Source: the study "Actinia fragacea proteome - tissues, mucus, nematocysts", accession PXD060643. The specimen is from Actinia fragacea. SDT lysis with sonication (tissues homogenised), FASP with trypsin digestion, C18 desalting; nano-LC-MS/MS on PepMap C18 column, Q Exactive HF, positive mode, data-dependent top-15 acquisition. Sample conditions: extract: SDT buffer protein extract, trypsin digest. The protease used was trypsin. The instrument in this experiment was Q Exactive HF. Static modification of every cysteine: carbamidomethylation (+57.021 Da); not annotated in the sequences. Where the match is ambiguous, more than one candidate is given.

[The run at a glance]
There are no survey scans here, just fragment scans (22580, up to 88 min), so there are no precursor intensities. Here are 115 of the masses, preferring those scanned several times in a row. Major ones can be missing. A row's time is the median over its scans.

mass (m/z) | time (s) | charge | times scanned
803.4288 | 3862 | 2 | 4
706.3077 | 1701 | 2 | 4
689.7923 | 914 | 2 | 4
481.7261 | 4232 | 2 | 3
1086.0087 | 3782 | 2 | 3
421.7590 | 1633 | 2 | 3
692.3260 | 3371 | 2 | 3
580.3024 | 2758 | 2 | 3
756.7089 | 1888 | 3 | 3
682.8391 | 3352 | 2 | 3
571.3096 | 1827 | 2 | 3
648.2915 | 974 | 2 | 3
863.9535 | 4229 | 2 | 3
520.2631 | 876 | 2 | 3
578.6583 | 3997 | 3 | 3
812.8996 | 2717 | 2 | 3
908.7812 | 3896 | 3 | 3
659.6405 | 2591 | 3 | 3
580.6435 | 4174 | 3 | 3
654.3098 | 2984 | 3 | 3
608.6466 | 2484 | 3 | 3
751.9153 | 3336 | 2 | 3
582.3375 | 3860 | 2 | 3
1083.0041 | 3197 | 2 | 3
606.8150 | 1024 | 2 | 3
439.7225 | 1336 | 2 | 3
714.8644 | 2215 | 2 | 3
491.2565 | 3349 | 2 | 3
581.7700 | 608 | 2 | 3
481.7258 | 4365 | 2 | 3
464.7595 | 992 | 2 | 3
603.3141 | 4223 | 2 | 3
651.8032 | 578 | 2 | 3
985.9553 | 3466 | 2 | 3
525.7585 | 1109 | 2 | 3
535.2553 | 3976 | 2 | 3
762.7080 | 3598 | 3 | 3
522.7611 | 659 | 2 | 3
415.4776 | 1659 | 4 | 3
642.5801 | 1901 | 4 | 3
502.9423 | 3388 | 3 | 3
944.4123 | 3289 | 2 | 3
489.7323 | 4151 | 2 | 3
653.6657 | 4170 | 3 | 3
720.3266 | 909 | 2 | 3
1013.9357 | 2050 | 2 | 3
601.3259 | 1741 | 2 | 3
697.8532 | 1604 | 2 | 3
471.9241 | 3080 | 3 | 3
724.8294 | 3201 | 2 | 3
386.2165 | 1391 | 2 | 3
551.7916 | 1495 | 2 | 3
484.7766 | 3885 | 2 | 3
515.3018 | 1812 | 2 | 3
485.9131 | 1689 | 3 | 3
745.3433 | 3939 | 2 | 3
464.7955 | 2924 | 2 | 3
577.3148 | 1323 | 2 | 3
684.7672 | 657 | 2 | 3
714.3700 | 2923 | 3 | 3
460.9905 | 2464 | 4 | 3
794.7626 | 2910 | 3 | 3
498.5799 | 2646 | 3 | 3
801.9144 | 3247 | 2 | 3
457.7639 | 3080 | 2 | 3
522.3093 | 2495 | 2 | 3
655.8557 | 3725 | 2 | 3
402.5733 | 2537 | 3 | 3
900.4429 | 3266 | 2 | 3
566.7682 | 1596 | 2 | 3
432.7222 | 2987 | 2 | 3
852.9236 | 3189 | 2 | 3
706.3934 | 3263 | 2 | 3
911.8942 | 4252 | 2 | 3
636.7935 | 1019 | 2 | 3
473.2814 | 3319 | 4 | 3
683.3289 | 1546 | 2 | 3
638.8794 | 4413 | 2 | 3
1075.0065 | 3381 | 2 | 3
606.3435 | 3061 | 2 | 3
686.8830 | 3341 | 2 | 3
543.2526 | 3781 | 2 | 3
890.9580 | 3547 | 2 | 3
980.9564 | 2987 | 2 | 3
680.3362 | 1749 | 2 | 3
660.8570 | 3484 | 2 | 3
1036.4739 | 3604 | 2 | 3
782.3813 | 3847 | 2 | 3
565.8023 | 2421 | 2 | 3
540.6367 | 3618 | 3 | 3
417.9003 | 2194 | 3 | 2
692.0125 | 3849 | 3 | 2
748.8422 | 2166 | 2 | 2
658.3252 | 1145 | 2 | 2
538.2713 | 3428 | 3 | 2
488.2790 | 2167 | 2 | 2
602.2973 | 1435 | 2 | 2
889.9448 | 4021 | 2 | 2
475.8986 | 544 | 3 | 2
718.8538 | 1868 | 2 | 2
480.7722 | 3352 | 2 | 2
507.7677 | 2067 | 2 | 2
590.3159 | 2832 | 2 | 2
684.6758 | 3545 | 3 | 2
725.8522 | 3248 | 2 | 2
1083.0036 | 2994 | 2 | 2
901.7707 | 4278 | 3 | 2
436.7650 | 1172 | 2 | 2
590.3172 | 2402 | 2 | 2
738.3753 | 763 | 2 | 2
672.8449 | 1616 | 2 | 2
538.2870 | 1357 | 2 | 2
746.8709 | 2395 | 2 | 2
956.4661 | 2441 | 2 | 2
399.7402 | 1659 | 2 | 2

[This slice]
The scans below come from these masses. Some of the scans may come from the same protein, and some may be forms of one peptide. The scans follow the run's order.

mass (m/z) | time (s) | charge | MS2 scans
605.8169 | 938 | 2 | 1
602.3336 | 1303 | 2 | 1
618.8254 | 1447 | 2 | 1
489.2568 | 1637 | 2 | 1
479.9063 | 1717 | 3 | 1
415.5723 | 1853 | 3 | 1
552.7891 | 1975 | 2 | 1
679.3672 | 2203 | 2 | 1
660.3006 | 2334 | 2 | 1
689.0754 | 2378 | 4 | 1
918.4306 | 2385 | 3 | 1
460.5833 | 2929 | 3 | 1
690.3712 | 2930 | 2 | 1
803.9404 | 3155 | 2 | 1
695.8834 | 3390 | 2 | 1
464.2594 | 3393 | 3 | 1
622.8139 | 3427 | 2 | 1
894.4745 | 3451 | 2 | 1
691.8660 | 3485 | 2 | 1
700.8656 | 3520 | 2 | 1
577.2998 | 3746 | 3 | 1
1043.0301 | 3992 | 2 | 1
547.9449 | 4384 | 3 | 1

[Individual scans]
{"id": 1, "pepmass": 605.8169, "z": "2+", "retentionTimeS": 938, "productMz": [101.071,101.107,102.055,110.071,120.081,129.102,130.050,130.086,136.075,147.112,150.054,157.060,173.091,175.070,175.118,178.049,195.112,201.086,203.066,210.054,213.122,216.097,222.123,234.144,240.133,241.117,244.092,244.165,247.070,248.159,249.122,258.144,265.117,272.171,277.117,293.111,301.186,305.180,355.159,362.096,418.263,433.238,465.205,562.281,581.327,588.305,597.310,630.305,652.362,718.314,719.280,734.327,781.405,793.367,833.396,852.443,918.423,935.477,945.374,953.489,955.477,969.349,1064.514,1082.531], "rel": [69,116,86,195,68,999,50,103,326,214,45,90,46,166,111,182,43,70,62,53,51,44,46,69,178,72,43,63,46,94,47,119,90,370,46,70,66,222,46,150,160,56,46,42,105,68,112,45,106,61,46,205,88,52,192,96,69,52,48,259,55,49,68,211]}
Matched peaks:
m/z 129.102: y_1-H2O
m/z 136.075: imm. Y
m/z 953.489: y_9
m/z 305.180: y_3
m/z 147.112: y_1
m/z 1082.531: y_10
m/z 240.133: b_2-H2O
m/z 418.263: y_4
m/z 258.144: b_2
m/z 101.107: a_1
m/z 652.362: y_6
m/z 581.327: y_5
m/z 130.086: y_1-NH3
m/z 852.443: y_8
m/z 248.159: y_2
m/z 781.405: y_7
m/z 102.055: imm. E
m/z 241.117: b_2-NH3
m/z 1064.514: b_10
m/z 793.367: b_7
m/z 935.477: y_9-H2O
m/z 630.305: b_6
Best candidate: KETAEAYLGTK, probability 99%

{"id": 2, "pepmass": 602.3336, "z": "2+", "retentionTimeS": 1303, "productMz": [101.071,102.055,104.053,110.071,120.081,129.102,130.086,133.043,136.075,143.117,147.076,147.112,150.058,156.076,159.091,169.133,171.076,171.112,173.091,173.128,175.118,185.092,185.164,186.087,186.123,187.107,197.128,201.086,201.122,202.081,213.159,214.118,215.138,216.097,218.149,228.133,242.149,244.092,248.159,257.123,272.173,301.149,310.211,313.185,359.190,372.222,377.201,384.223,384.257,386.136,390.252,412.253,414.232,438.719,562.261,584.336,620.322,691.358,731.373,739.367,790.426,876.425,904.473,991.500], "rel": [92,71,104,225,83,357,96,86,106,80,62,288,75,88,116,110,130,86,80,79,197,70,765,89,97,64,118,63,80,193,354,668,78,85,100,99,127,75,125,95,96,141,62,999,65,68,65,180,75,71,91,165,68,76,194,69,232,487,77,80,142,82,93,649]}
Matched peaks:
m/z 185.164: a_2
m/z 991.500: y_10
m/z 691.358: y_7
m/z 129.102: y_1-H2O
m/z 213.159: b_2
m/z 147.112: y_1
m/z 620.322: y_6
m/z 790.426: y_8
m/z 301.149: int VSN
m/z 248.159: y_2
m/z 228.133: int VAG
m/z 130.086: y_1-NH3
m/z 904.473: y_9
m/z 216.097: int AGS
m/z 102.055: imm. E
m/z 584.336: b_6
m/z 414.232: b_4
m/z 359.190: y_3-H2O
m/z 377.201: y_3
Best candidate: IVSNVAGSVETK, probability 99%

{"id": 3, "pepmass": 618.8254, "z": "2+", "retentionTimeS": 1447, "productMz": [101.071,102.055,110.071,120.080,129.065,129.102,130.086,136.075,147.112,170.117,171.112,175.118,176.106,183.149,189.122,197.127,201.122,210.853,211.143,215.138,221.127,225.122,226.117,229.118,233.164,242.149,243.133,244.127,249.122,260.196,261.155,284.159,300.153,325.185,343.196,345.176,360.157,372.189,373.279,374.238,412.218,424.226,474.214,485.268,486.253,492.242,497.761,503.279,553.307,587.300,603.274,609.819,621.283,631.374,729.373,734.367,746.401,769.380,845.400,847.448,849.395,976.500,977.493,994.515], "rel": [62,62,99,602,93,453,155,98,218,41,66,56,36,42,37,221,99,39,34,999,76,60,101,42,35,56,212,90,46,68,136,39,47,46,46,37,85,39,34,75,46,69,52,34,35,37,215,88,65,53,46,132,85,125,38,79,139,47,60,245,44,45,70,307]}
Matched peaks:
m/z 215.138: a_2
m/z 120.080: imm. F
m/z 129.102: y_1-H2O
m/z 994.515: y_8
m/z 847.448: y_7
m/z 147.112: y_1
m/z 497.761: y_8²⁺
m/z 243.133: b_2
m/z 130.086: y_1-NH3
m/z 746.401: y_6
m/z 261.155: y_2
m/z 609.819: p-H2O²⁺
m/z 631.374: y_5
m/z 244.127: y_2-NH3
m/z 503.279: y_4
m/z 734.367: b_6
m/z 221.127: int FT-CO
m/z 374.238: y_3
m/z 977.493: y_8-NH3
m/z 424.226: y_7²⁺
m/z 102.055: a_1
m/z 845.400: b_7-H2O
m/z 225.122: b_2-H2O
m/z 474.214: int TDKE
m/z 249.122: int FT
m/z 976.500: b_8
m/z 372.189: b_3-H2O
m/z 729.373: y_6-NH3
m/z 345.176: int TDK
m/z 492.242: int FTDK
m/z 486.253: y_4-NH3
m/z 485.268: y_4-H2O
Best candidate: EIFTDKELNK, probability 99%

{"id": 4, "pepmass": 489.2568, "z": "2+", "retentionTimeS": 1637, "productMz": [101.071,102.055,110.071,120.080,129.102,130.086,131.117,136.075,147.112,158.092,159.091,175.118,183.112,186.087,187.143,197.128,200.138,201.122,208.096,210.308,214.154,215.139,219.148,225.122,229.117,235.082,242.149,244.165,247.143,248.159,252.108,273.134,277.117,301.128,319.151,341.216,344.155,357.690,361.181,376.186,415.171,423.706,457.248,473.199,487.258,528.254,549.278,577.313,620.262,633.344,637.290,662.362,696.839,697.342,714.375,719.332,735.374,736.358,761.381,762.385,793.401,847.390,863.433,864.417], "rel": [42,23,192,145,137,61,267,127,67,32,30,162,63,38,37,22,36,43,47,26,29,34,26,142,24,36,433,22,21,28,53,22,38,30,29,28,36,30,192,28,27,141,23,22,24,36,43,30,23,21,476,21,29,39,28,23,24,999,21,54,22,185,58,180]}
Matched peaks:
m/z 736.358: y_6
m/z 637.290: y_5
m/z 242.149: b_2
m/z 361.181: y_3
m/z 847.390: y_7-NH3
m/z 864.417: y_7
m/z 175.118: y_1
m/z 120.080: imm. F
m/z 225.122: b_2-NH3
m/z 423.706: y_7-H2O²⁺
m/z 101.071: imm. Q
m/z 277.117: int FE
m/z 344.155: y_3-NH3
m/z 158.092: y_1-NH3
m/z 319.151: y_5²⁺
m/z 214.154: a_2
m/z 376.186: int VFE
m/z 341.216: b_3
m/z 219.148: int VF-CO
m/z 620.262: y_5-NH3
m/z 102.055: imm. E
m/z 719.332: y_6-NH3
m/z 473.199: y_4-NH3
m/z 247.143: int VF
Best candidate: IQVFEGER, probability 99%

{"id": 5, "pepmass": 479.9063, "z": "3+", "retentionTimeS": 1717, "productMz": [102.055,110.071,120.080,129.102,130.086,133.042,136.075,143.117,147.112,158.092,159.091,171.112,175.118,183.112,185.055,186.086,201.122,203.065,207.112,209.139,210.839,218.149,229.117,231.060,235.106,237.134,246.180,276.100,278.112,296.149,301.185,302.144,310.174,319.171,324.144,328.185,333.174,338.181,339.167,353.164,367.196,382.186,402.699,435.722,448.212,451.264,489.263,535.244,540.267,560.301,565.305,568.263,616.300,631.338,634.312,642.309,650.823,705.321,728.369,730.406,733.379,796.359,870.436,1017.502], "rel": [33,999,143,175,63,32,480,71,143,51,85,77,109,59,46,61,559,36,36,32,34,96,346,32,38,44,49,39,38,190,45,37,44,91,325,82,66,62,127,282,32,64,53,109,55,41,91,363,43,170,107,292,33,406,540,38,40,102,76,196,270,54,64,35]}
Matched peaks:
m/z 110.071: imm. H
m/z 634.312: y_6
m/z 535.244: y_5
m/z 324.144: b_2
m/z 568.263: b_4
m/z 353.164: b_5²⁺
m/z 733.379: y_7
m/z 296.149: a_2
m/z 120.080: imm. F
m/z 175.118: y_1
m/z 435.722: y_8²⁺
m/z 705.321: b_5
m/z 319.171: y_3
m/z 159.091: imm. W
m/z 382.186: int PFH
m/z 870.436: y_8
m/z 448.212: y_4
m/z 402.699: b_6²⁺
m/z 158.092: y_1-NH3
m/z 237.134: int HV
m/z 540.267: a_4
m/z 650.823: y_11²⁺
m/z 642.309: y_11-NH3²⁺
m/z 302.144: y_3-NH3
m/z 1017.502: y_9
m/z 102.055: imm. E
m/z 616.300: y_6-H2O
m/z 209.139: int HV-CO
m/z 367.196: y_7²⁺
Best candidate: HWPFHVVSESGR, probability 99%

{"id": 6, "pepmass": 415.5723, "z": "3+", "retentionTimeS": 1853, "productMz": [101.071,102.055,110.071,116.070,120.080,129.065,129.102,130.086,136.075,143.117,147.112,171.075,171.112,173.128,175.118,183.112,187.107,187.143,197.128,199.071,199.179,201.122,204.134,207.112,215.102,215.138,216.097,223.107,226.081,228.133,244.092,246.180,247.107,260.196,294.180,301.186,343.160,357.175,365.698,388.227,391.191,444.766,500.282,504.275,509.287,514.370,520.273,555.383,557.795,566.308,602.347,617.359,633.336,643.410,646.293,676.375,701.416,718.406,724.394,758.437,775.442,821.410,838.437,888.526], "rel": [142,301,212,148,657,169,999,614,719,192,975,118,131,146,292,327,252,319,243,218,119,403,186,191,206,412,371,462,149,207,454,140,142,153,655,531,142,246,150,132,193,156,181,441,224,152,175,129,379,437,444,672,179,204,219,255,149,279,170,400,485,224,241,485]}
Matched peaks:
m/z 129.102: y_1-H2O
m/z 147.112: y_1
m/z 120.080: imm. F
m/z 294.180: y_2
m/z 130.086: y_1-NH3
m/z 775.442: y_6
m/z 888.526: y_7
m/z 566.308: y_9²⁺
m/z 557.795: y_9-NH3²⁺
m/z 102.055: imm. E
m/z 676.375: y_5
m/z 357.175: b_3
m/z 509.287: y_8²⁺
m/z 228.133: b_2
m/z 500.282: y_8-H2O²⁺
m/z 520.273: y_4
m/z 444.766: y_7²⁺
m/z 388.227: y_6²⁺
Best candidate: INELVRPEFK, probability 99%

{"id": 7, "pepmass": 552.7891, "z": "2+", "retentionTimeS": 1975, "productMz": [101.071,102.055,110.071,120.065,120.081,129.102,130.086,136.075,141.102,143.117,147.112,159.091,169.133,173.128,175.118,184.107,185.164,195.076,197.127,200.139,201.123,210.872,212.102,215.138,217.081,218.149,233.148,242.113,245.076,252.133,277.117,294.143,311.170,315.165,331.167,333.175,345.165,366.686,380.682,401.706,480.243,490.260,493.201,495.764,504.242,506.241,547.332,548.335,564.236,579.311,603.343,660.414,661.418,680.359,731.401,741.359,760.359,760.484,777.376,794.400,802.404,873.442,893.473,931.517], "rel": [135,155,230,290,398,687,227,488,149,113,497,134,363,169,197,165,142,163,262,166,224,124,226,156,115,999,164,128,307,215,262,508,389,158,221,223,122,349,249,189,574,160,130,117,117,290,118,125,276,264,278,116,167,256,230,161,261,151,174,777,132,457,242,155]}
Matched peaks:
m/z 218.149: y_2
m/z 794.400: y_7
m/z 129.102: y_1-H2O
m/z 480.243: y_4
m/z 294.143: b_3-NH3
m/z 147.112: y_1
m/z 120.081: imm. F
m/z 311.170: b_3
m/z 169.133: int PV-CO
m/z 579.311: y_5
m/z 197.127: int PV
m/z 680.359: y_6
m/z 893.473: y_8
m/z 130.086: y_1-NH3
m/z 212.102: b_2
m/z 201.123: y_2-NH3
m/z 333.175: y_3
m/z 777.376: y_7-NH3
m/z 200.139: y_2-H2O
m/z 184.107: a_2
m/z 195.076: b_2-NH3
m/z 315.165: y_3-H2O
m/z 495.764: y_9²⁺
Best candidate: NPVNTVFDAK, probability 99%

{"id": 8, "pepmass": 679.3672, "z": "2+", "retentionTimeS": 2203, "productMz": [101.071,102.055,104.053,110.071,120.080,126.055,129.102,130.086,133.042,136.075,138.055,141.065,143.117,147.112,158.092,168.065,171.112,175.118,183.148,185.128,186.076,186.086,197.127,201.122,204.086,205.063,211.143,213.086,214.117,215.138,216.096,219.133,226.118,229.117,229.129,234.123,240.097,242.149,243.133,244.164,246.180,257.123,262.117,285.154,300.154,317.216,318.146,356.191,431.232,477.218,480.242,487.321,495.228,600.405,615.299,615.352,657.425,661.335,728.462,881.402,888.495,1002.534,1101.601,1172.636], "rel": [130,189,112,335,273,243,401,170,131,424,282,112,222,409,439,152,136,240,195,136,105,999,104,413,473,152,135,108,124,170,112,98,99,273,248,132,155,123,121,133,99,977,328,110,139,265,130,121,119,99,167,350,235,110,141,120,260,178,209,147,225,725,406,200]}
Matched peaks:
m/z 186.086: b_2
m/z 257.123: b_3
m/z 1002.534: y_10
m/z 158.092: a_2
m/z 147.112: y_1
m/z 1101.601: y_11
m/z 129.102: y_1-H2O
m/z 487.321: y_5
m/z 317.216: y_3
m/z 657.425: y_7
m/z 229.129: a_3
m/z 888.495: y_9
m/z 143.117: int AV-CO
m/z 728.462: y_8
m/z 1172.636: y_12
m/z 130.086: y_1-NH3
m/z 240.097: b_3-NH3
m/z 171.112: int AV
m/z 185.128: int IA
m/z 133.042: imm. C(cam)
m/z 214.117: int VN
m/z 242.149: int AAV
m/z 356.191: b_4
m/z 600.405: y_6
m/z 285.154: int AVN
m/z 246.180: y_2
Best candidate: NAAVNCAGIGIAVK, probability 99%

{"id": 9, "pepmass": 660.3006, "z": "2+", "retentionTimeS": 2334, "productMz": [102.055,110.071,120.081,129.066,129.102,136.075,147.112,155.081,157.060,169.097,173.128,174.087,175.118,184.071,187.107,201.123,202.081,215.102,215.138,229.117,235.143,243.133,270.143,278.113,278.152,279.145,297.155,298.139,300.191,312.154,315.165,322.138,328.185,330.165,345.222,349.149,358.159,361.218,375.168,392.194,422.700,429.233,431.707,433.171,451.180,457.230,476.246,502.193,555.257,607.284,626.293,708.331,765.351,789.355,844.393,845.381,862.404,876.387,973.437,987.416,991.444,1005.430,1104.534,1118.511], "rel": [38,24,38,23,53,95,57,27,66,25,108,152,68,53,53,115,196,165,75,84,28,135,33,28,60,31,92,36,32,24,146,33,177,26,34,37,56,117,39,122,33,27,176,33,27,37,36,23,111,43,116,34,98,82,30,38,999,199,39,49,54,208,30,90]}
Matched peaks:
m/z 1005.430: y_8
m/z 876.387: y_7
m/z 202.081: b_2
m/z 174.087: a_2
m/z 315.165: b_3
m/z 392.194: y_3
m/z 626.293: y_5
m/z 555.257: y_4
m/z 136.075: imm. Y
m/z 297.155: b_3-H2O
m/z 1118.511: y_9
m/z 789.355: y_6
m/z 278.152: y_2
m/z 147.112: y_1
m/z 129.102: y_1-H2O
m/z 184.071: b_2-H2O
m/z 987.416: y_8-H2O
m/z 375.168: y_3-NH3
m/z 102.055: imm. E
m/z 349.149: int AYN
m/z 298.139: b_3-NH3
m/z 322.138: int SYA
m/z 451.180: int ESYA
m/z 330.165: int SLE
m/z 312.154: int SLE-H2O
Best candidate: NSLESYAYNMK, probability 99%

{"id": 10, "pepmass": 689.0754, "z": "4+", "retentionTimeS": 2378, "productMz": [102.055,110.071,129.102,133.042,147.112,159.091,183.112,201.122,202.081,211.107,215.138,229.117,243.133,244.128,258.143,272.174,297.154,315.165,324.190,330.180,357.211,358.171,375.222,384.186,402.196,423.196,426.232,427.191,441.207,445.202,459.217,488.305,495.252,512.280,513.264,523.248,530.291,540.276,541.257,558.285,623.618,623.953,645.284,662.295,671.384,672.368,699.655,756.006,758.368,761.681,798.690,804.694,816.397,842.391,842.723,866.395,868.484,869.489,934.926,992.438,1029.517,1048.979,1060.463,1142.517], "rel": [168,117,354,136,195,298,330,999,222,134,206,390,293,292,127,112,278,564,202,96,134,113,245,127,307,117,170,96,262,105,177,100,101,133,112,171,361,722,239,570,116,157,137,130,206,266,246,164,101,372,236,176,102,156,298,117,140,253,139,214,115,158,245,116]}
Matched peaks:
m/z 201.122: a_2
m/z 229.117: b_2
m/z 761.681: y_18³⁺
m/z 129.102: y_1-H2O
m/z 159.091: imm. W
m/z 842.723: y_20³⁺ iso1
m/z 699.655: y_17³⁺
m/z 1060.463: y_8
m/z 992.438: y_16²⁺
m/z 324.190: b_3-H2O
m/z 147.112: y_1
m/z 804.694: y_19³⁺
m/z 102.055: a_1
m/z 1048.979: y_17²⁺
m/z 623.953: y_15³⁺ iso1
m/z 842.391: y_20³⁺
m/z 934.926: y_15²⁺
m/z 211.107: b_2-H2O
m/z 258.143: y_2-NH3
m/z 110.071: imm. H
m/z 866.395: y_14²⁺
m/z 623.618: y_15³⁺
m/z 816.397: y_6
Best candidate: EVIEWLDHNQTAEKDEFEHQQK, probability 90%

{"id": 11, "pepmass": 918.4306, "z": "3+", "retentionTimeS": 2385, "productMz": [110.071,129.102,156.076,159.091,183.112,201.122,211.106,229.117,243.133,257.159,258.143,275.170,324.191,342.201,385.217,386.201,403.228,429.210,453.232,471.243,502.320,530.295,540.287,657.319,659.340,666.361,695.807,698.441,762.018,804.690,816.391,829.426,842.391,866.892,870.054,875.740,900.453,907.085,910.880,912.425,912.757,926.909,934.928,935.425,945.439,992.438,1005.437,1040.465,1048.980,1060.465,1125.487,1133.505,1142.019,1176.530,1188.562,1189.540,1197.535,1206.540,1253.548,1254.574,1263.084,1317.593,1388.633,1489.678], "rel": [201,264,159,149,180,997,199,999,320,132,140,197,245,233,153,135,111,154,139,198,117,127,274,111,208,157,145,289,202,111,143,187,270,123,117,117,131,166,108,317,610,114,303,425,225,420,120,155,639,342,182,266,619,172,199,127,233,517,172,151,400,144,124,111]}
The same neutral mass as scan 10, in a different charge state and at about the same time. The peaks in common include scan 10's b_2, y_6, y_8, y_15²⁺, y_16²⁺, y_17²⁺, y_19³⁺ and y_20³⁺.
Matched peaks:
m/z 229.117: b_2
m/z 201.122: a_2
m/z 1048.980: y_17²⁺
m/z 1142.019: y_18²⁺
m/z 912.757: p-NH3³⁺
m/z 1206.540: y_19²⁺
m/z 935.425: y_15²⁺ iso1
m/z 992.438: y_16²⁺
m/z 1263.084: y_20²⁺
m/z 1060.465: y_8
m/z 243.133: int IE
m/z 912.425: p-H2O³⁺
m/z 934.928: y_15²⁺
m/z 540.287: y_4
m/z 842.391: y_20³⁺
m/z 1133.505: y_18-NH3²⁺
m/z 129.102: y_1-H2O
m/z 324.191: b_3-H2O
m/z 342.201: b_3
m/z 1197.535: y_19-H2O²⁺
m/z 945.439: y_7
m/z 110.071: imm. H
m/z 211.106: b_2-H2O
m/z 1188.562: y_9
m/z 471.243: b_4
m/z 275.170: y_2
m/z 1040.465: y_17-NH3²⁺
m/z 429.210: int IEW
m/z 385.217: y_3-H2O
m/z 1254.574: y_20-NH3²⁺
m/z 159.091: imm. W
m/z 1317.593: y_10
m/z 816.391: y_6
m/z 258.143: y_2-NH3
m/z 453.232: b_4-H2O
m/z 386.201: y_3-NH3
m/z 257.159: y_2-H2O
m/z 1388.633: y_11
m/z 657.319: b_5
m/z 804.690: y_19³⁺
m/z 1489.678: y_12
m/z 403.228: y_3
Best candidate: EVIEWLDHNQTAEKDEFEHQQK, probability 99%

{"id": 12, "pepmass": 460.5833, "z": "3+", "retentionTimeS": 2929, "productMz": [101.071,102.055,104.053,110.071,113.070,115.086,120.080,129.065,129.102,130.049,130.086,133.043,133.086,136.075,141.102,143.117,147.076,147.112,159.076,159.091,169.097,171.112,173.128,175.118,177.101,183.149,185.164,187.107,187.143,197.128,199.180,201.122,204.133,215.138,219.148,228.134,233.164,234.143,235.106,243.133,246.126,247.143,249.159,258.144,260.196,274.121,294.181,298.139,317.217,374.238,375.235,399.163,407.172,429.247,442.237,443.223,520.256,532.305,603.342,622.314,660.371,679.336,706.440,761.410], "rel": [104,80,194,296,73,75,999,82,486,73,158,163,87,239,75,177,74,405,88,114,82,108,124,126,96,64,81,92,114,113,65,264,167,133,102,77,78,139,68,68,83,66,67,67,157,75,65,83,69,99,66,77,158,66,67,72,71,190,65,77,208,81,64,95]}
Matched peaks:
m/z 120.080: imm. F
m/z 129.102: y_1-H2O
m/z 147.112: y_1
m/z 532.305: y_6
m/z 204.133: y_2
m/z 133.043: imm. C(cam)
m/z 130.086: y_1-NH3
m/z 407.172: b_3
m/z 219.148: a_2
m/z 374.238: y_4
m/z 761.410: y_9
m/z 187.107: y_2-NH3
m/z 228.134: int GLG
m/z 520.256: b_4
m/z 317.217: y_3
m/z 258.144: y_6-NH3²⁺
m/z 247.143: b_2
m/z 603.342: y_7
Best candidate: FVCLVTGAASGLGK, probability 99%

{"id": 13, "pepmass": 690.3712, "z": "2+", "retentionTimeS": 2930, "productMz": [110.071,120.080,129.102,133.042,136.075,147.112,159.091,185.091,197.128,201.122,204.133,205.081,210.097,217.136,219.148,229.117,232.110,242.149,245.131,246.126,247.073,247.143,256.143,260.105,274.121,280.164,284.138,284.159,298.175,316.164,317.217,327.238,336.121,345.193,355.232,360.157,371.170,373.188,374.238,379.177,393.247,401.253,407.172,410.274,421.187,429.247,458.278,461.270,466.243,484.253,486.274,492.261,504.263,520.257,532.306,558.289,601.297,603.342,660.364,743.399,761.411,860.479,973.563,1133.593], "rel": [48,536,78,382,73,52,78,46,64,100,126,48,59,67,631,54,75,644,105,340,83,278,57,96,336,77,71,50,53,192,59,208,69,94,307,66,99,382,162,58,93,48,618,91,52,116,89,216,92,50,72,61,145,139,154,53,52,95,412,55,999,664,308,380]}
Same neutral mass as scan 12, at another charge and at about the same time. Recurring here: that scan's b_4, y_1, y_2, y_3, y_4, y_6, y_7 and y_9.
Matched peaks:
m/z 761.411: y_9
m/z 860.479: y_10
m/z 219.148: a_2
m/z 407.172: b_3
m/z 120.080: imm. F
m/z 660.364: y_8
m/z 133.042: imm. C(cam)
m/z 373.188: int VCL
m/z 1133.593: y_12
m/z 246.126: int CL-CO
m/z 274.121: int CL
m/z 973.563: y_11
m/z 247.143: b_2
m/z 461.270: y_5
m/z 374.238: y_4
m/z 532.306: y_6
m/z 520.257: b_4
m/z 204.133: y_2
m/z 201.122: int VT
m/z 260.105: int VC
m/z 603.342: y_7
m/z 129.102: y_1-H2O
m/z 232.110: int VC-CO
m/z 492.261: a_4
m/z 317.217: y_3
m/z 379.177: a_3
m/z 743.399: y_9-H2O
m/z 147.112: y_1
Best candidate: FVCLVTGAASGLGK, probability 99%

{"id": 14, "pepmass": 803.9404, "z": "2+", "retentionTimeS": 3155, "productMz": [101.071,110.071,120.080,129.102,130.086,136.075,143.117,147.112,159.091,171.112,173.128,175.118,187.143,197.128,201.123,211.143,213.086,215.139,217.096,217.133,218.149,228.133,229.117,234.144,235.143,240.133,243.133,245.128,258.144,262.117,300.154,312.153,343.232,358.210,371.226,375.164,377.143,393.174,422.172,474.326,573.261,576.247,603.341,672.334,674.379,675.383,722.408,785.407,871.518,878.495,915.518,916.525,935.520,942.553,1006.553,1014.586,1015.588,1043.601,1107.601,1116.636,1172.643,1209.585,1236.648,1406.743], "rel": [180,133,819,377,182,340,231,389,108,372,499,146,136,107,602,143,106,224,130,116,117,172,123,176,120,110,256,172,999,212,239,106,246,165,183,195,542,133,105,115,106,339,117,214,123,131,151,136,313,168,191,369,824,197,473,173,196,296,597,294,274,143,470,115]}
Matched peaks:
m/z 258.144: b_3
m/z 935.520: y_9
m/z 201.123: b_2
m/z 1107.601: y_11
m/z 173.128: a_2
m/z 1006.553: y_10
m/z 1236.648: y_12
m/z 147.112: y_1
m/z 129.102: y_1-H2O
m/z 871.518: y_9-CH4SO
m/z 1043.601: y_11-CH4SO
m/z 1172.643: y_12-CH4SO
m/z 343.232: a_4
m/z 300.154: int GLE
m/z 942.553: y_10-CH4SO
m/z 371.226: b_4
m/z 130.086: y_1-NH3
m/z 878.495: y_8
m/z 722.408: y_6
m/z 1406.743: y_14
m/z 474.326: y_4
m/z 240.133: b_3-H2O
Best candidate: SLGLETAGGVM(ox)TTLIK, probability 99%

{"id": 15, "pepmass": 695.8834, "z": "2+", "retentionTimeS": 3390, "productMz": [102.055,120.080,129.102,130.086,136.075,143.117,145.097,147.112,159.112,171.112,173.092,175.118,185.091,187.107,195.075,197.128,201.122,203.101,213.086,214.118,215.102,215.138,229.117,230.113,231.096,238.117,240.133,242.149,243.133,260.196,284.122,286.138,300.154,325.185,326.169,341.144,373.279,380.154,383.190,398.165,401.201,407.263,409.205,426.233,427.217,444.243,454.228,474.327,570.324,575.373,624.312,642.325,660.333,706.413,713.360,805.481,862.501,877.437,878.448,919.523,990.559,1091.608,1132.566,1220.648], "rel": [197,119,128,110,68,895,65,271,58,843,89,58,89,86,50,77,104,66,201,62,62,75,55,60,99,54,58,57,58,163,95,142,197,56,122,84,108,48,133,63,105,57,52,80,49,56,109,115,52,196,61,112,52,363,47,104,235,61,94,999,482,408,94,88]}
Matched peaks:
m/z 919.523: y_9
m/z 143.117: a_2
m/z 171.112: b_2
m/z 990.559: y_10
m/z 1091.608: y_11
m/z 706.413: y_6
m/z 147.112: y_1
m/z 862.501: y_8
m/z 213.086: int ET-H2O
m/z 102.055: imm. E
m/z 300.154: b_3
m/z 575.373: y_5
m/z 260.196: y_2
m/z 383.190: b_4-H2O
m/z 129.102: y_1-H2O
m/z 474.327: y_4
m/z 130.086: y_1-NH3
m/z 454.228: b_5-H2O
m/z 373.279: y_3
m/z 401.201: b_4
m/z 805.481: y_7
m/z 231.096: int ET
m/z 173.092: int TA
m/z 185.091: int TT-H2O
m/z 1220.648: y_12
m/z 197.128: int TL-H2O
m/z 215.138: int TL
m/z 203.101: int TT
m/z 145.097: int TA-CO
m/z 214.118: int GGV
m/z 230.113: int TAG
m/z 243.133: int LE
Best candidate: GLETAGGVMTTLIK, probability 99%

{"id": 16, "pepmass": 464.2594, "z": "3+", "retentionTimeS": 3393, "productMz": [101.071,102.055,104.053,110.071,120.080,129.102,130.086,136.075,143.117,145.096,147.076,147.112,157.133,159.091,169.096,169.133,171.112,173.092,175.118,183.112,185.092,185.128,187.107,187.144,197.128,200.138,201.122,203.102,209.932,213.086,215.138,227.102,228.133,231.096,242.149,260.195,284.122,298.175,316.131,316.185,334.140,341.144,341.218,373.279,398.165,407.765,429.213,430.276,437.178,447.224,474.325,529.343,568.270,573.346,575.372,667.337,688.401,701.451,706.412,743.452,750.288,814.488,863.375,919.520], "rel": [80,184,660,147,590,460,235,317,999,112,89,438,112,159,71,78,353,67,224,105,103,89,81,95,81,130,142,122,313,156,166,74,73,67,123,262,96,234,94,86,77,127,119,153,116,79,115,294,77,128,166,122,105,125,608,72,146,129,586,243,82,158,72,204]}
The same neutral mass as scan 15, in a different charge state and at about the same time. Recurring here: scan 15's b_2, y_1, y_2, y_3, y_4, y_5, y_6 and y_9.
Matched peaks:
m/z 143.117: a_2
m/z 104.053: imm. M
m/z 575.372: y_5
m/z 706.412: y_6
m/z 129.102: y_1-H2O
m/z 147.112: y_1
m/z 171.112: b_2
m/z 260.195: y_2
m/z 130.086: y_1-NH3
m/z 298.175: int TTL-H2O
m/z 919.520: y_9
m/z 102.055: imm. E
m/z 215.138: int TL
m/z 474.325: y_4
m/z 213.086: int ET-H2O
m/z 373.279: y_3
m/z 688.401: y_6-H2O
m/z 447.224: int MTTL
m/z 203.102: int TT
m/z 145.096: int TA-CO
m/z 568.270: b_7-H2O
m/z 185.092: int TT-H2O
m/z 187.144: y_3²⁺
m/z 316.131: int MTT-H2O
m/z 316.185: int TTL
m/z 197.128: int TL-H2O
m/z 334.140: int MTT
m/z 667.337: b_8-H2O
m/z 231.096: int ET
m/z 173.092: int TA
Best candidate: GLETAGGVMTTLIK, probability 99%

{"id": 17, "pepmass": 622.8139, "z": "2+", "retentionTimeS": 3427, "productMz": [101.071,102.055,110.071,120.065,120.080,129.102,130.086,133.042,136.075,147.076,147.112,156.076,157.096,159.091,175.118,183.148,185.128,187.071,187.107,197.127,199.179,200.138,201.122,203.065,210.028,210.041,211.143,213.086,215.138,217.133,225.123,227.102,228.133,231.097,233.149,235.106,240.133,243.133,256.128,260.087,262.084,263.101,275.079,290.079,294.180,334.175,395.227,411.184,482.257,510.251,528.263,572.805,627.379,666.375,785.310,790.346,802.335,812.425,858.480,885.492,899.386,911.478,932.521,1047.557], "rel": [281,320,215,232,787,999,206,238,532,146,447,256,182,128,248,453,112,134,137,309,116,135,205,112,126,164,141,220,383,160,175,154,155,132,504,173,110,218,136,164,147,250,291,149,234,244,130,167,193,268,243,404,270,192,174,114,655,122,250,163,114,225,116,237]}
Matched peaks:
m/z 802.335: b_7
m/z 233.149: y_2
m/z 215.138: a_2
m/z 102.055: a_1
m/z 510.251: b_5-H2O
m/z 528.263: b_5
m/z 133.042: imm. C(cam)
m/z 120.065: y_1
m/z 243.133: b_2
m/z 225.123: b_2-H2O
m/z 785.310: b_7-NH3
m/z 411.184: b_4-H2O
m/z 899.386: b_8
Best candidate: ELEGVCNPIIT, probability 99%

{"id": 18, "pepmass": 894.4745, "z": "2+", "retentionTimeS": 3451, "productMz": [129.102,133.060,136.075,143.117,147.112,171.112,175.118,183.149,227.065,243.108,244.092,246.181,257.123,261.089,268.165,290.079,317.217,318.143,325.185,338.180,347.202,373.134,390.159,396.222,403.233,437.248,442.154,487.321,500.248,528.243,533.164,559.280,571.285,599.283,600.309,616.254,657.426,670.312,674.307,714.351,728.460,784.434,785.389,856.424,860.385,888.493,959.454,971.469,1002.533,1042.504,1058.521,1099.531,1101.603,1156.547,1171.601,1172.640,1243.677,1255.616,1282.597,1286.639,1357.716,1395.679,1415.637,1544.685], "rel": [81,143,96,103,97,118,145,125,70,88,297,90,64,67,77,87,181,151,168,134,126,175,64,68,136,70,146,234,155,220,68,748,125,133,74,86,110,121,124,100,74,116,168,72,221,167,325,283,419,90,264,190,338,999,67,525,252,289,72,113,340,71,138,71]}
Relative to scan 8, the neutral mass is about 430.21 Da heavier. Shared peaks include scan 8's y_3, y_5, y_7, y_8, y_9, y_10, y_11 and y_12.
Matched peaks:
m/z 1172.640: y_12
m/z 1002.533: y_10
m/z 1357.716: y_14
m/z 1101.603: y_11
m/z 1243.677: y_13
m/z 487.321: y_5
m/z 528.243: b_5-NH3
m/z 317.217: y_3
m/z 325.185: int PLN
m/z 888.493: y_9
m/z 318.143: b_3
m/z 599.283: b_6-NH3
m/z 670.312: b_7-NH3
m/z 784.434: y_16²⁺
m/z 657.426: y_7
m/z 147.112: y_1
m/z 136.075: imm. Y
m/z 246.181: y_2
m/z 129.102: y_1-H2O
m/z 268.165: int GPL
m/z 728.460: y_8
m/z 396.222: int PLNA
m/z 257.123: int NAA
Best candidate: YGPLNAAVNCAGIGIAVK, probability 99%

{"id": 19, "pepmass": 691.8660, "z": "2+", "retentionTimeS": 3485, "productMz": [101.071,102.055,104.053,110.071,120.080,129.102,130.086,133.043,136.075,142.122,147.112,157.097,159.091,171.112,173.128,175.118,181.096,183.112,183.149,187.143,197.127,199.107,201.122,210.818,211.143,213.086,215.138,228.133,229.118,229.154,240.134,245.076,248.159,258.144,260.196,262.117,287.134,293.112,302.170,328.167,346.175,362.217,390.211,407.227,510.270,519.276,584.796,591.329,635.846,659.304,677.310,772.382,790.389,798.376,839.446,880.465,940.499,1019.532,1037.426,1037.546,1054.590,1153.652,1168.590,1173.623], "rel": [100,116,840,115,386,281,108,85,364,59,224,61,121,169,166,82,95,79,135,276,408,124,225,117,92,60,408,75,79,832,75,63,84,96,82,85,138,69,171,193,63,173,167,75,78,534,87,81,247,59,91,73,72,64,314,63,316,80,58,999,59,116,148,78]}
Matched peaks:
m/z 1037.546: y_9
m/z 104.053: imm. M
m/z 519.276: y_9²⁺
m/z 215.138: b_2
m/z 197.127: b_2-H2O
m/z 120.080: imm. F
m/z 940.499: y_8
m/z 839.446: y_7
m/z 129.102: y_1-H2O
m/z 187.143: a_2
m/z 147.112: y_1
m/z 328.167: b_3-H2O
m/z 171.112: int PT-CO
m/z 1168.590: y_10
m/z 199.107: int PT
m/z 102.055: imm. E
m/z 130.086: y_1-NH3
m/z 181.096: int PT-H2O
m/z 677.310: int PTFTTE
m/z 584.796: y_10²⁺
m/z 248.159: y_2
m/z 591.329: y_5
m/z 1019.532: y_9-H2O
m/z 510.270: y_9-H2O²⁺
m/z 346.175: b_3
Best candidate: LTMPTFTTELTK, probability 99%

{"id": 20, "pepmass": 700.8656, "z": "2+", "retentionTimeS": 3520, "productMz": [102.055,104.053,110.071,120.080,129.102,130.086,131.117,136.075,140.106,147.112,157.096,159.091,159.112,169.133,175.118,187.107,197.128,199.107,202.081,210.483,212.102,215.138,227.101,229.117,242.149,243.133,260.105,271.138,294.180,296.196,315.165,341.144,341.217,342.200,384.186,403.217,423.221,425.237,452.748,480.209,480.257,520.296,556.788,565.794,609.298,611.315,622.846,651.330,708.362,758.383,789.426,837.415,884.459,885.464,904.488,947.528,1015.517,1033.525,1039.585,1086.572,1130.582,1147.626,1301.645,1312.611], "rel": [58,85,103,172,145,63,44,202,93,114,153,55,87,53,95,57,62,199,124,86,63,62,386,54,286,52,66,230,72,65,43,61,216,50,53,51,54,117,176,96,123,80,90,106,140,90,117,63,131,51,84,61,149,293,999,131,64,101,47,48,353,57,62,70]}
Matched peaks:
m/z 904.488: y_7
m/z 227.101: int PE
m/z 1130.582: y_9
m/z 271.138: b_3
m/z 199.107: int PE-CO
m/z 452.748: y_7²⁺
m/z 120.080: imm. F
m/z 157.096: b_2
m/z 129.102: a_2
m/z 609.298: y_4
m/z 708.362: y_5
m/z 480.257: y_3
m/z 425.237: int EPVV
m/z 147.112: y_1
m/z 565.794: y_9²⁺
m/z 1033.525: y_8
m/z 480.209: b_5-NH3
m/z 611.315: int PVVEW
m/z 556.788: y_9-H2O²⁺
m/z 789.426: y_6-H2O
m/z 294.180: y_2
m/z 296.196: int PVV
m/z 1015.517: y_8-H2O
m/z 130.086: y_1-NH3
m/z 651.330: y_11²⁺
m/z 212.102: int NP
m/z 197.128: int PV
m/z 1301.645: y_11
m/z 341.144: int NPE
m/z 102.055: imm. E
m/z 159.091: imm. W
m/z 423.221: int PEPV
m/z 229.117: int VE
m/z 169.133: int PV-CO
m/z 758.383: int PVVEWF
Best candidate: VGNPEPVVEWFK, probability 99%

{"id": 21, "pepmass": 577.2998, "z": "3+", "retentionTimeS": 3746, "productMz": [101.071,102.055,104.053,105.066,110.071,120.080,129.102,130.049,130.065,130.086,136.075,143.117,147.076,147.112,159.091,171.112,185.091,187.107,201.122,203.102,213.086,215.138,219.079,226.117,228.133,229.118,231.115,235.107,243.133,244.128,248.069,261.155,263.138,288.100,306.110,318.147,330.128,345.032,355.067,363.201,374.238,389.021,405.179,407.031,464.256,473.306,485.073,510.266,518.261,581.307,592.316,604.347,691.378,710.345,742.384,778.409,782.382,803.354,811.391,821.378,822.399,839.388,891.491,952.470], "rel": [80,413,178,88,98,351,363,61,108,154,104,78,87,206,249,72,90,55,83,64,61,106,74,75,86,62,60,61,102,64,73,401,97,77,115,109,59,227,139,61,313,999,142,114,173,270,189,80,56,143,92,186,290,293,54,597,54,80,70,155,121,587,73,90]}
Matched peaks:
m/z 778.409: y_7
m/z 839.388: b_7
m/z 102.055: imm. E
m/z 261.155: y_2
m/z 129.102: y_1-H2O
m/z 120.080: imm. F
m/z 374.238: y_3
m/z 710.345: b_6
m/z 691.378: y_6
m/z 473.306: y_4
m/z 147.112: y_1
m/z 604.347: y_5
m/z 104.053: imm. M
m/z 821.378: b_7-H2O
m/z 130.086: y_1-NH3
m/z 581.307: b_5
m/z 405.179: int SSMV
m/z 306.110: int SSM
m/z 318.147: int SMV
m/z 215.138: int EI-CO
m/z 243.133: int EI
m/z 952.470: b_8
m/z 228.133: int LN
m/z 201.122: int IS
m/z 510.266: b_4
m/z 288.100: int SSM-H2O
m/z 219.079: int SM
m/z 891.491: y_8
m/z 811.391: a_7
m/z 244.128: y_2-NH3
m/z 235.107: int SF
m/z 363.201: b_3
m/z 231.115: int MV
m/z 330.128: int AEE
Best candidate: KSFFAEEISSMVLNK, probability 99%

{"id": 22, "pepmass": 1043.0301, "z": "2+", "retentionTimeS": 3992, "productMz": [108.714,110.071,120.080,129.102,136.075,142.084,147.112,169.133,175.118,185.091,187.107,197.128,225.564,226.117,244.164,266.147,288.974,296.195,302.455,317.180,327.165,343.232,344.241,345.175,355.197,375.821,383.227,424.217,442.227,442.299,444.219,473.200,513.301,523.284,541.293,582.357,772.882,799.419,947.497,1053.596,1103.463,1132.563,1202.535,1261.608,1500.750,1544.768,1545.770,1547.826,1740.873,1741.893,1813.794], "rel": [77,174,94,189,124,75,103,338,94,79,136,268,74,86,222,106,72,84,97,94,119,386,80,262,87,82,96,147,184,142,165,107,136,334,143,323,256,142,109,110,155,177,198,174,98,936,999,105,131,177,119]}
Matched peaks:
m/z 1545.770: y_13 iso1
m/z 1544.768: y_13
m/z 343.232: y_3
m/z 169.133: int PV-CO
m/z 523.284: b_6-H2O
m/z 197.128: int PV
m/z 345.175: b_4
m/z 772.882: y_13²⁺
m/z 129.102: y_1-H2O
m/z 442.227: b_5
m/z 1132.563: y_9
m/z 1261.608: y_10
m/z 424.217: b_5-H2O
m/z 541.293: b_6
m/z 442.299: y_4
m/z 799.419: y_7
m/z 513.301: a_6
m/z 187.107: b_2
m/z 1740.873: y_15
m/z 327.165: b_4-H2O
m/z 147.112: y_1
m/z 383.227: int VPSV
m/z 120.080: imm. F
m/z 317.180: a_4
m/z 355.197: int GTPV
m/z 226.117: b_3-H2O
m/z 296.195: int VPV
m/z 185.091: int PS
Best candidate: VSGTPVPSVEWFQNN(deam)VPVK, probability 55%; else VSGTPVPSVEWFQN(deam)NVPVK, probability 20%; else VSGTPVPSVEWFQ(deam)NNVPVK, probability 10%

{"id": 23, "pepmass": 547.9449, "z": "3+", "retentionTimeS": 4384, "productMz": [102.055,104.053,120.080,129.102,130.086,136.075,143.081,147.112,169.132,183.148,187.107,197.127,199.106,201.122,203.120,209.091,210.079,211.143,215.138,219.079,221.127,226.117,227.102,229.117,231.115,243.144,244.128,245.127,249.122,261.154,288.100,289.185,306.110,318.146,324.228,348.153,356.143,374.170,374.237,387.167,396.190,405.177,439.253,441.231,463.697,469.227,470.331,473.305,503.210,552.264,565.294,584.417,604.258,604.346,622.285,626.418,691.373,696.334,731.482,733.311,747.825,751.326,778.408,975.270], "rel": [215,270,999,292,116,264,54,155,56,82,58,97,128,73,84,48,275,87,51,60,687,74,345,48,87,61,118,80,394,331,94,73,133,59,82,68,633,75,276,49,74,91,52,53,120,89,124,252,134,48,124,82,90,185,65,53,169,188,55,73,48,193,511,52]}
Matched peaks:
m/z 120.080: imm. F
m/z 221.127: a_2
m/z 356.143: int PEE
m/z 778.408: y_7
m/z 249.122: b_2
m/z 227.102: int PE
m/z 261.154: y_2
m/z 129.102: y_1-H2O
m/z 374.237: y_3
m/z 104.053: imm. M
m/z 473.305: y_4
m/z 102.055: imm. E
m/z 751.326: b_6
m/z 604.346: y_5
m/z 691.373: y_6
m/z 147.112: y_1
m/z 503.210: int FPEE
m/z 306.110: int SSM
m/z 199.106: int PE-CO
m/z 244.128: y_2-NH3
m/z 130.086: y_1-NH3
m/z 288.100: int SSM-H2O
m/z 405.177: int SSMV
m/z 469.227: int PEEI
m/z 231.115: int MV
m/z 203.120: int MV-CO
m/z 245.127: int FP
m/z 374.170: int FPE
m/z 396.190: b_3
m/z 201.122: int IS
m/z 733.311: b_6-H2O
m/z 622.285: b_5
m/z 243.144: y_2-H2O
m/z 219.079: int SM
m/z 318.146: int SMV
m/z 209.091: int PE-H2O
Best candidate: TFFPEEISSMVLNK, probability 99%

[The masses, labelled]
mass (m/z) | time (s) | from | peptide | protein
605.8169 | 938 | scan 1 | KETAEAYLGTK | Heat shock cognate 71 kDa protein (A0A6P8HFH9)
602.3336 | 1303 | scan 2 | IVSNVAGSVETK | Titin-like isoform X3 (A0A6P8HDK5)
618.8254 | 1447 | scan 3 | EIFTDKELNK | Heat shock cognate 71 kDa protein (A0A6P8HFH9)
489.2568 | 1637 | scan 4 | IQVFEGER | Heat shock cognate 71 kDa protein (A0A6P8HFH9)
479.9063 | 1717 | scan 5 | HWPFHVVSESGR | Heat shock cognate 71 kDa protein (A0A6P8HFH9)
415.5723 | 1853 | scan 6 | INELVRPEFK | Titin-like isoform X3 (A0A6P8HDK5)
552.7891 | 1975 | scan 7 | NPVNTVFDAK | Heat shock cognate 71 kDa protein (A0A6P8HFH9)
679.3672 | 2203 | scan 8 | NAAVNCAGIGIAVK | 3-hydroxyacyl-CoA dehydrogenase type-2 (A0A6P8ISE0)
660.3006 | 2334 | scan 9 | NSLESYAYNMK | Heat shock cognate 71 kDa protein (A0A6P8HFH9)
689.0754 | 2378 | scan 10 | EVIEWLDHNQTAEKDEFEHQQK | Heat shock cognate 71 kDa protein (A0A6P8HFH9)
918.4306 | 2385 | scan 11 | EVIEWLDHNQTAEKDEFEHQQK | Heat shock cognate 71 kDa protein (A0A6P8HFH9)
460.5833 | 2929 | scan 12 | FVCLVTGAASGLGK | 3-hydroxyacyl-CoA dehydrogenase type-2 (A0A6P8ISE0)
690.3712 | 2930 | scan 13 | FVCLVTGAASGLGK | 3-hydroxyacyl-CoA dehydrogenase type-2 (A0A6P8ISE0)
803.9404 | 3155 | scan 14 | SLGLETAGGVM(ox)TTLIK | Heat shock cognate 71 kDa protein (A0A6P8HFH9)
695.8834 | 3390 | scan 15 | GLETAGGVMTTLIK | Heat shock cognate 71 kDa protein (A0A6P8HFH9)
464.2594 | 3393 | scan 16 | GLETAGGVMTTLIK | Heat shock cognate 71 kDa protein (A0A6P8HFH9)
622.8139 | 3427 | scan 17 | ELEGVCNPIIT | Heat shock cognate 71 kDa protein (A0A6P8HFH9)
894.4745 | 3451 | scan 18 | YGPLNAAVNCAGIGIAVK | 3-hydroxyacyl-CoA dehydrogenase type-2 (A0A6P8ISE0)
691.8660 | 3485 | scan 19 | LTMPTFTTELTK | Titin-like isoform X3 (A0A6P8HDK5)
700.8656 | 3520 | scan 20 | VGNPEPVVEWFK | Titin-like isoform X3 (A0A6P8HDK5)
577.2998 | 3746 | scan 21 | KSFFAEEISSMVLNK | Heat shock cognate 71 kDa protein (A0A6P8HFH9)
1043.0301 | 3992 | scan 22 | VSGTPVPSVEWFQNN(deam)VPVK (site uncertain) | Titin-like isoform X3 (A0A6P8HDK5)
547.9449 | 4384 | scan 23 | TFFPEEISSMVLNK | a variant or close relative of Heat shock cognate 71 kDa protein (A0A6P8HFH9)

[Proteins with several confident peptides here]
- Scans 1, 3, 4, 5, 7, 9, 10, 11, 14, 15, 16, 17, 21 and 23: 12 peptides of Heat shock cognate 71 kDa protein (LOC116288647, A0A6P8HFH9, Actinia tenebrosa) or of its close relatives.
- Scans 2, 6, 19, 20 and 22: 5 peptides of Titin-like isoform X3 (LOC116288075, A0A6P8HDK5, Actinia tenebrosa). These scans cover residues 4492-4503, 4539-4550, 6134-6143, 8892-8910 and 8961-8972 of its 15255 residues.
- Scans 8, 12, 13 and 18: 3 peptides of 3-hydroxyacyl-CoA dehydrogenase type-2 (LOC116304314, A0A6P8ISE0, Actinia tenebrosa). These scans cover residues 7-20 and 78-95 of its 256 residues.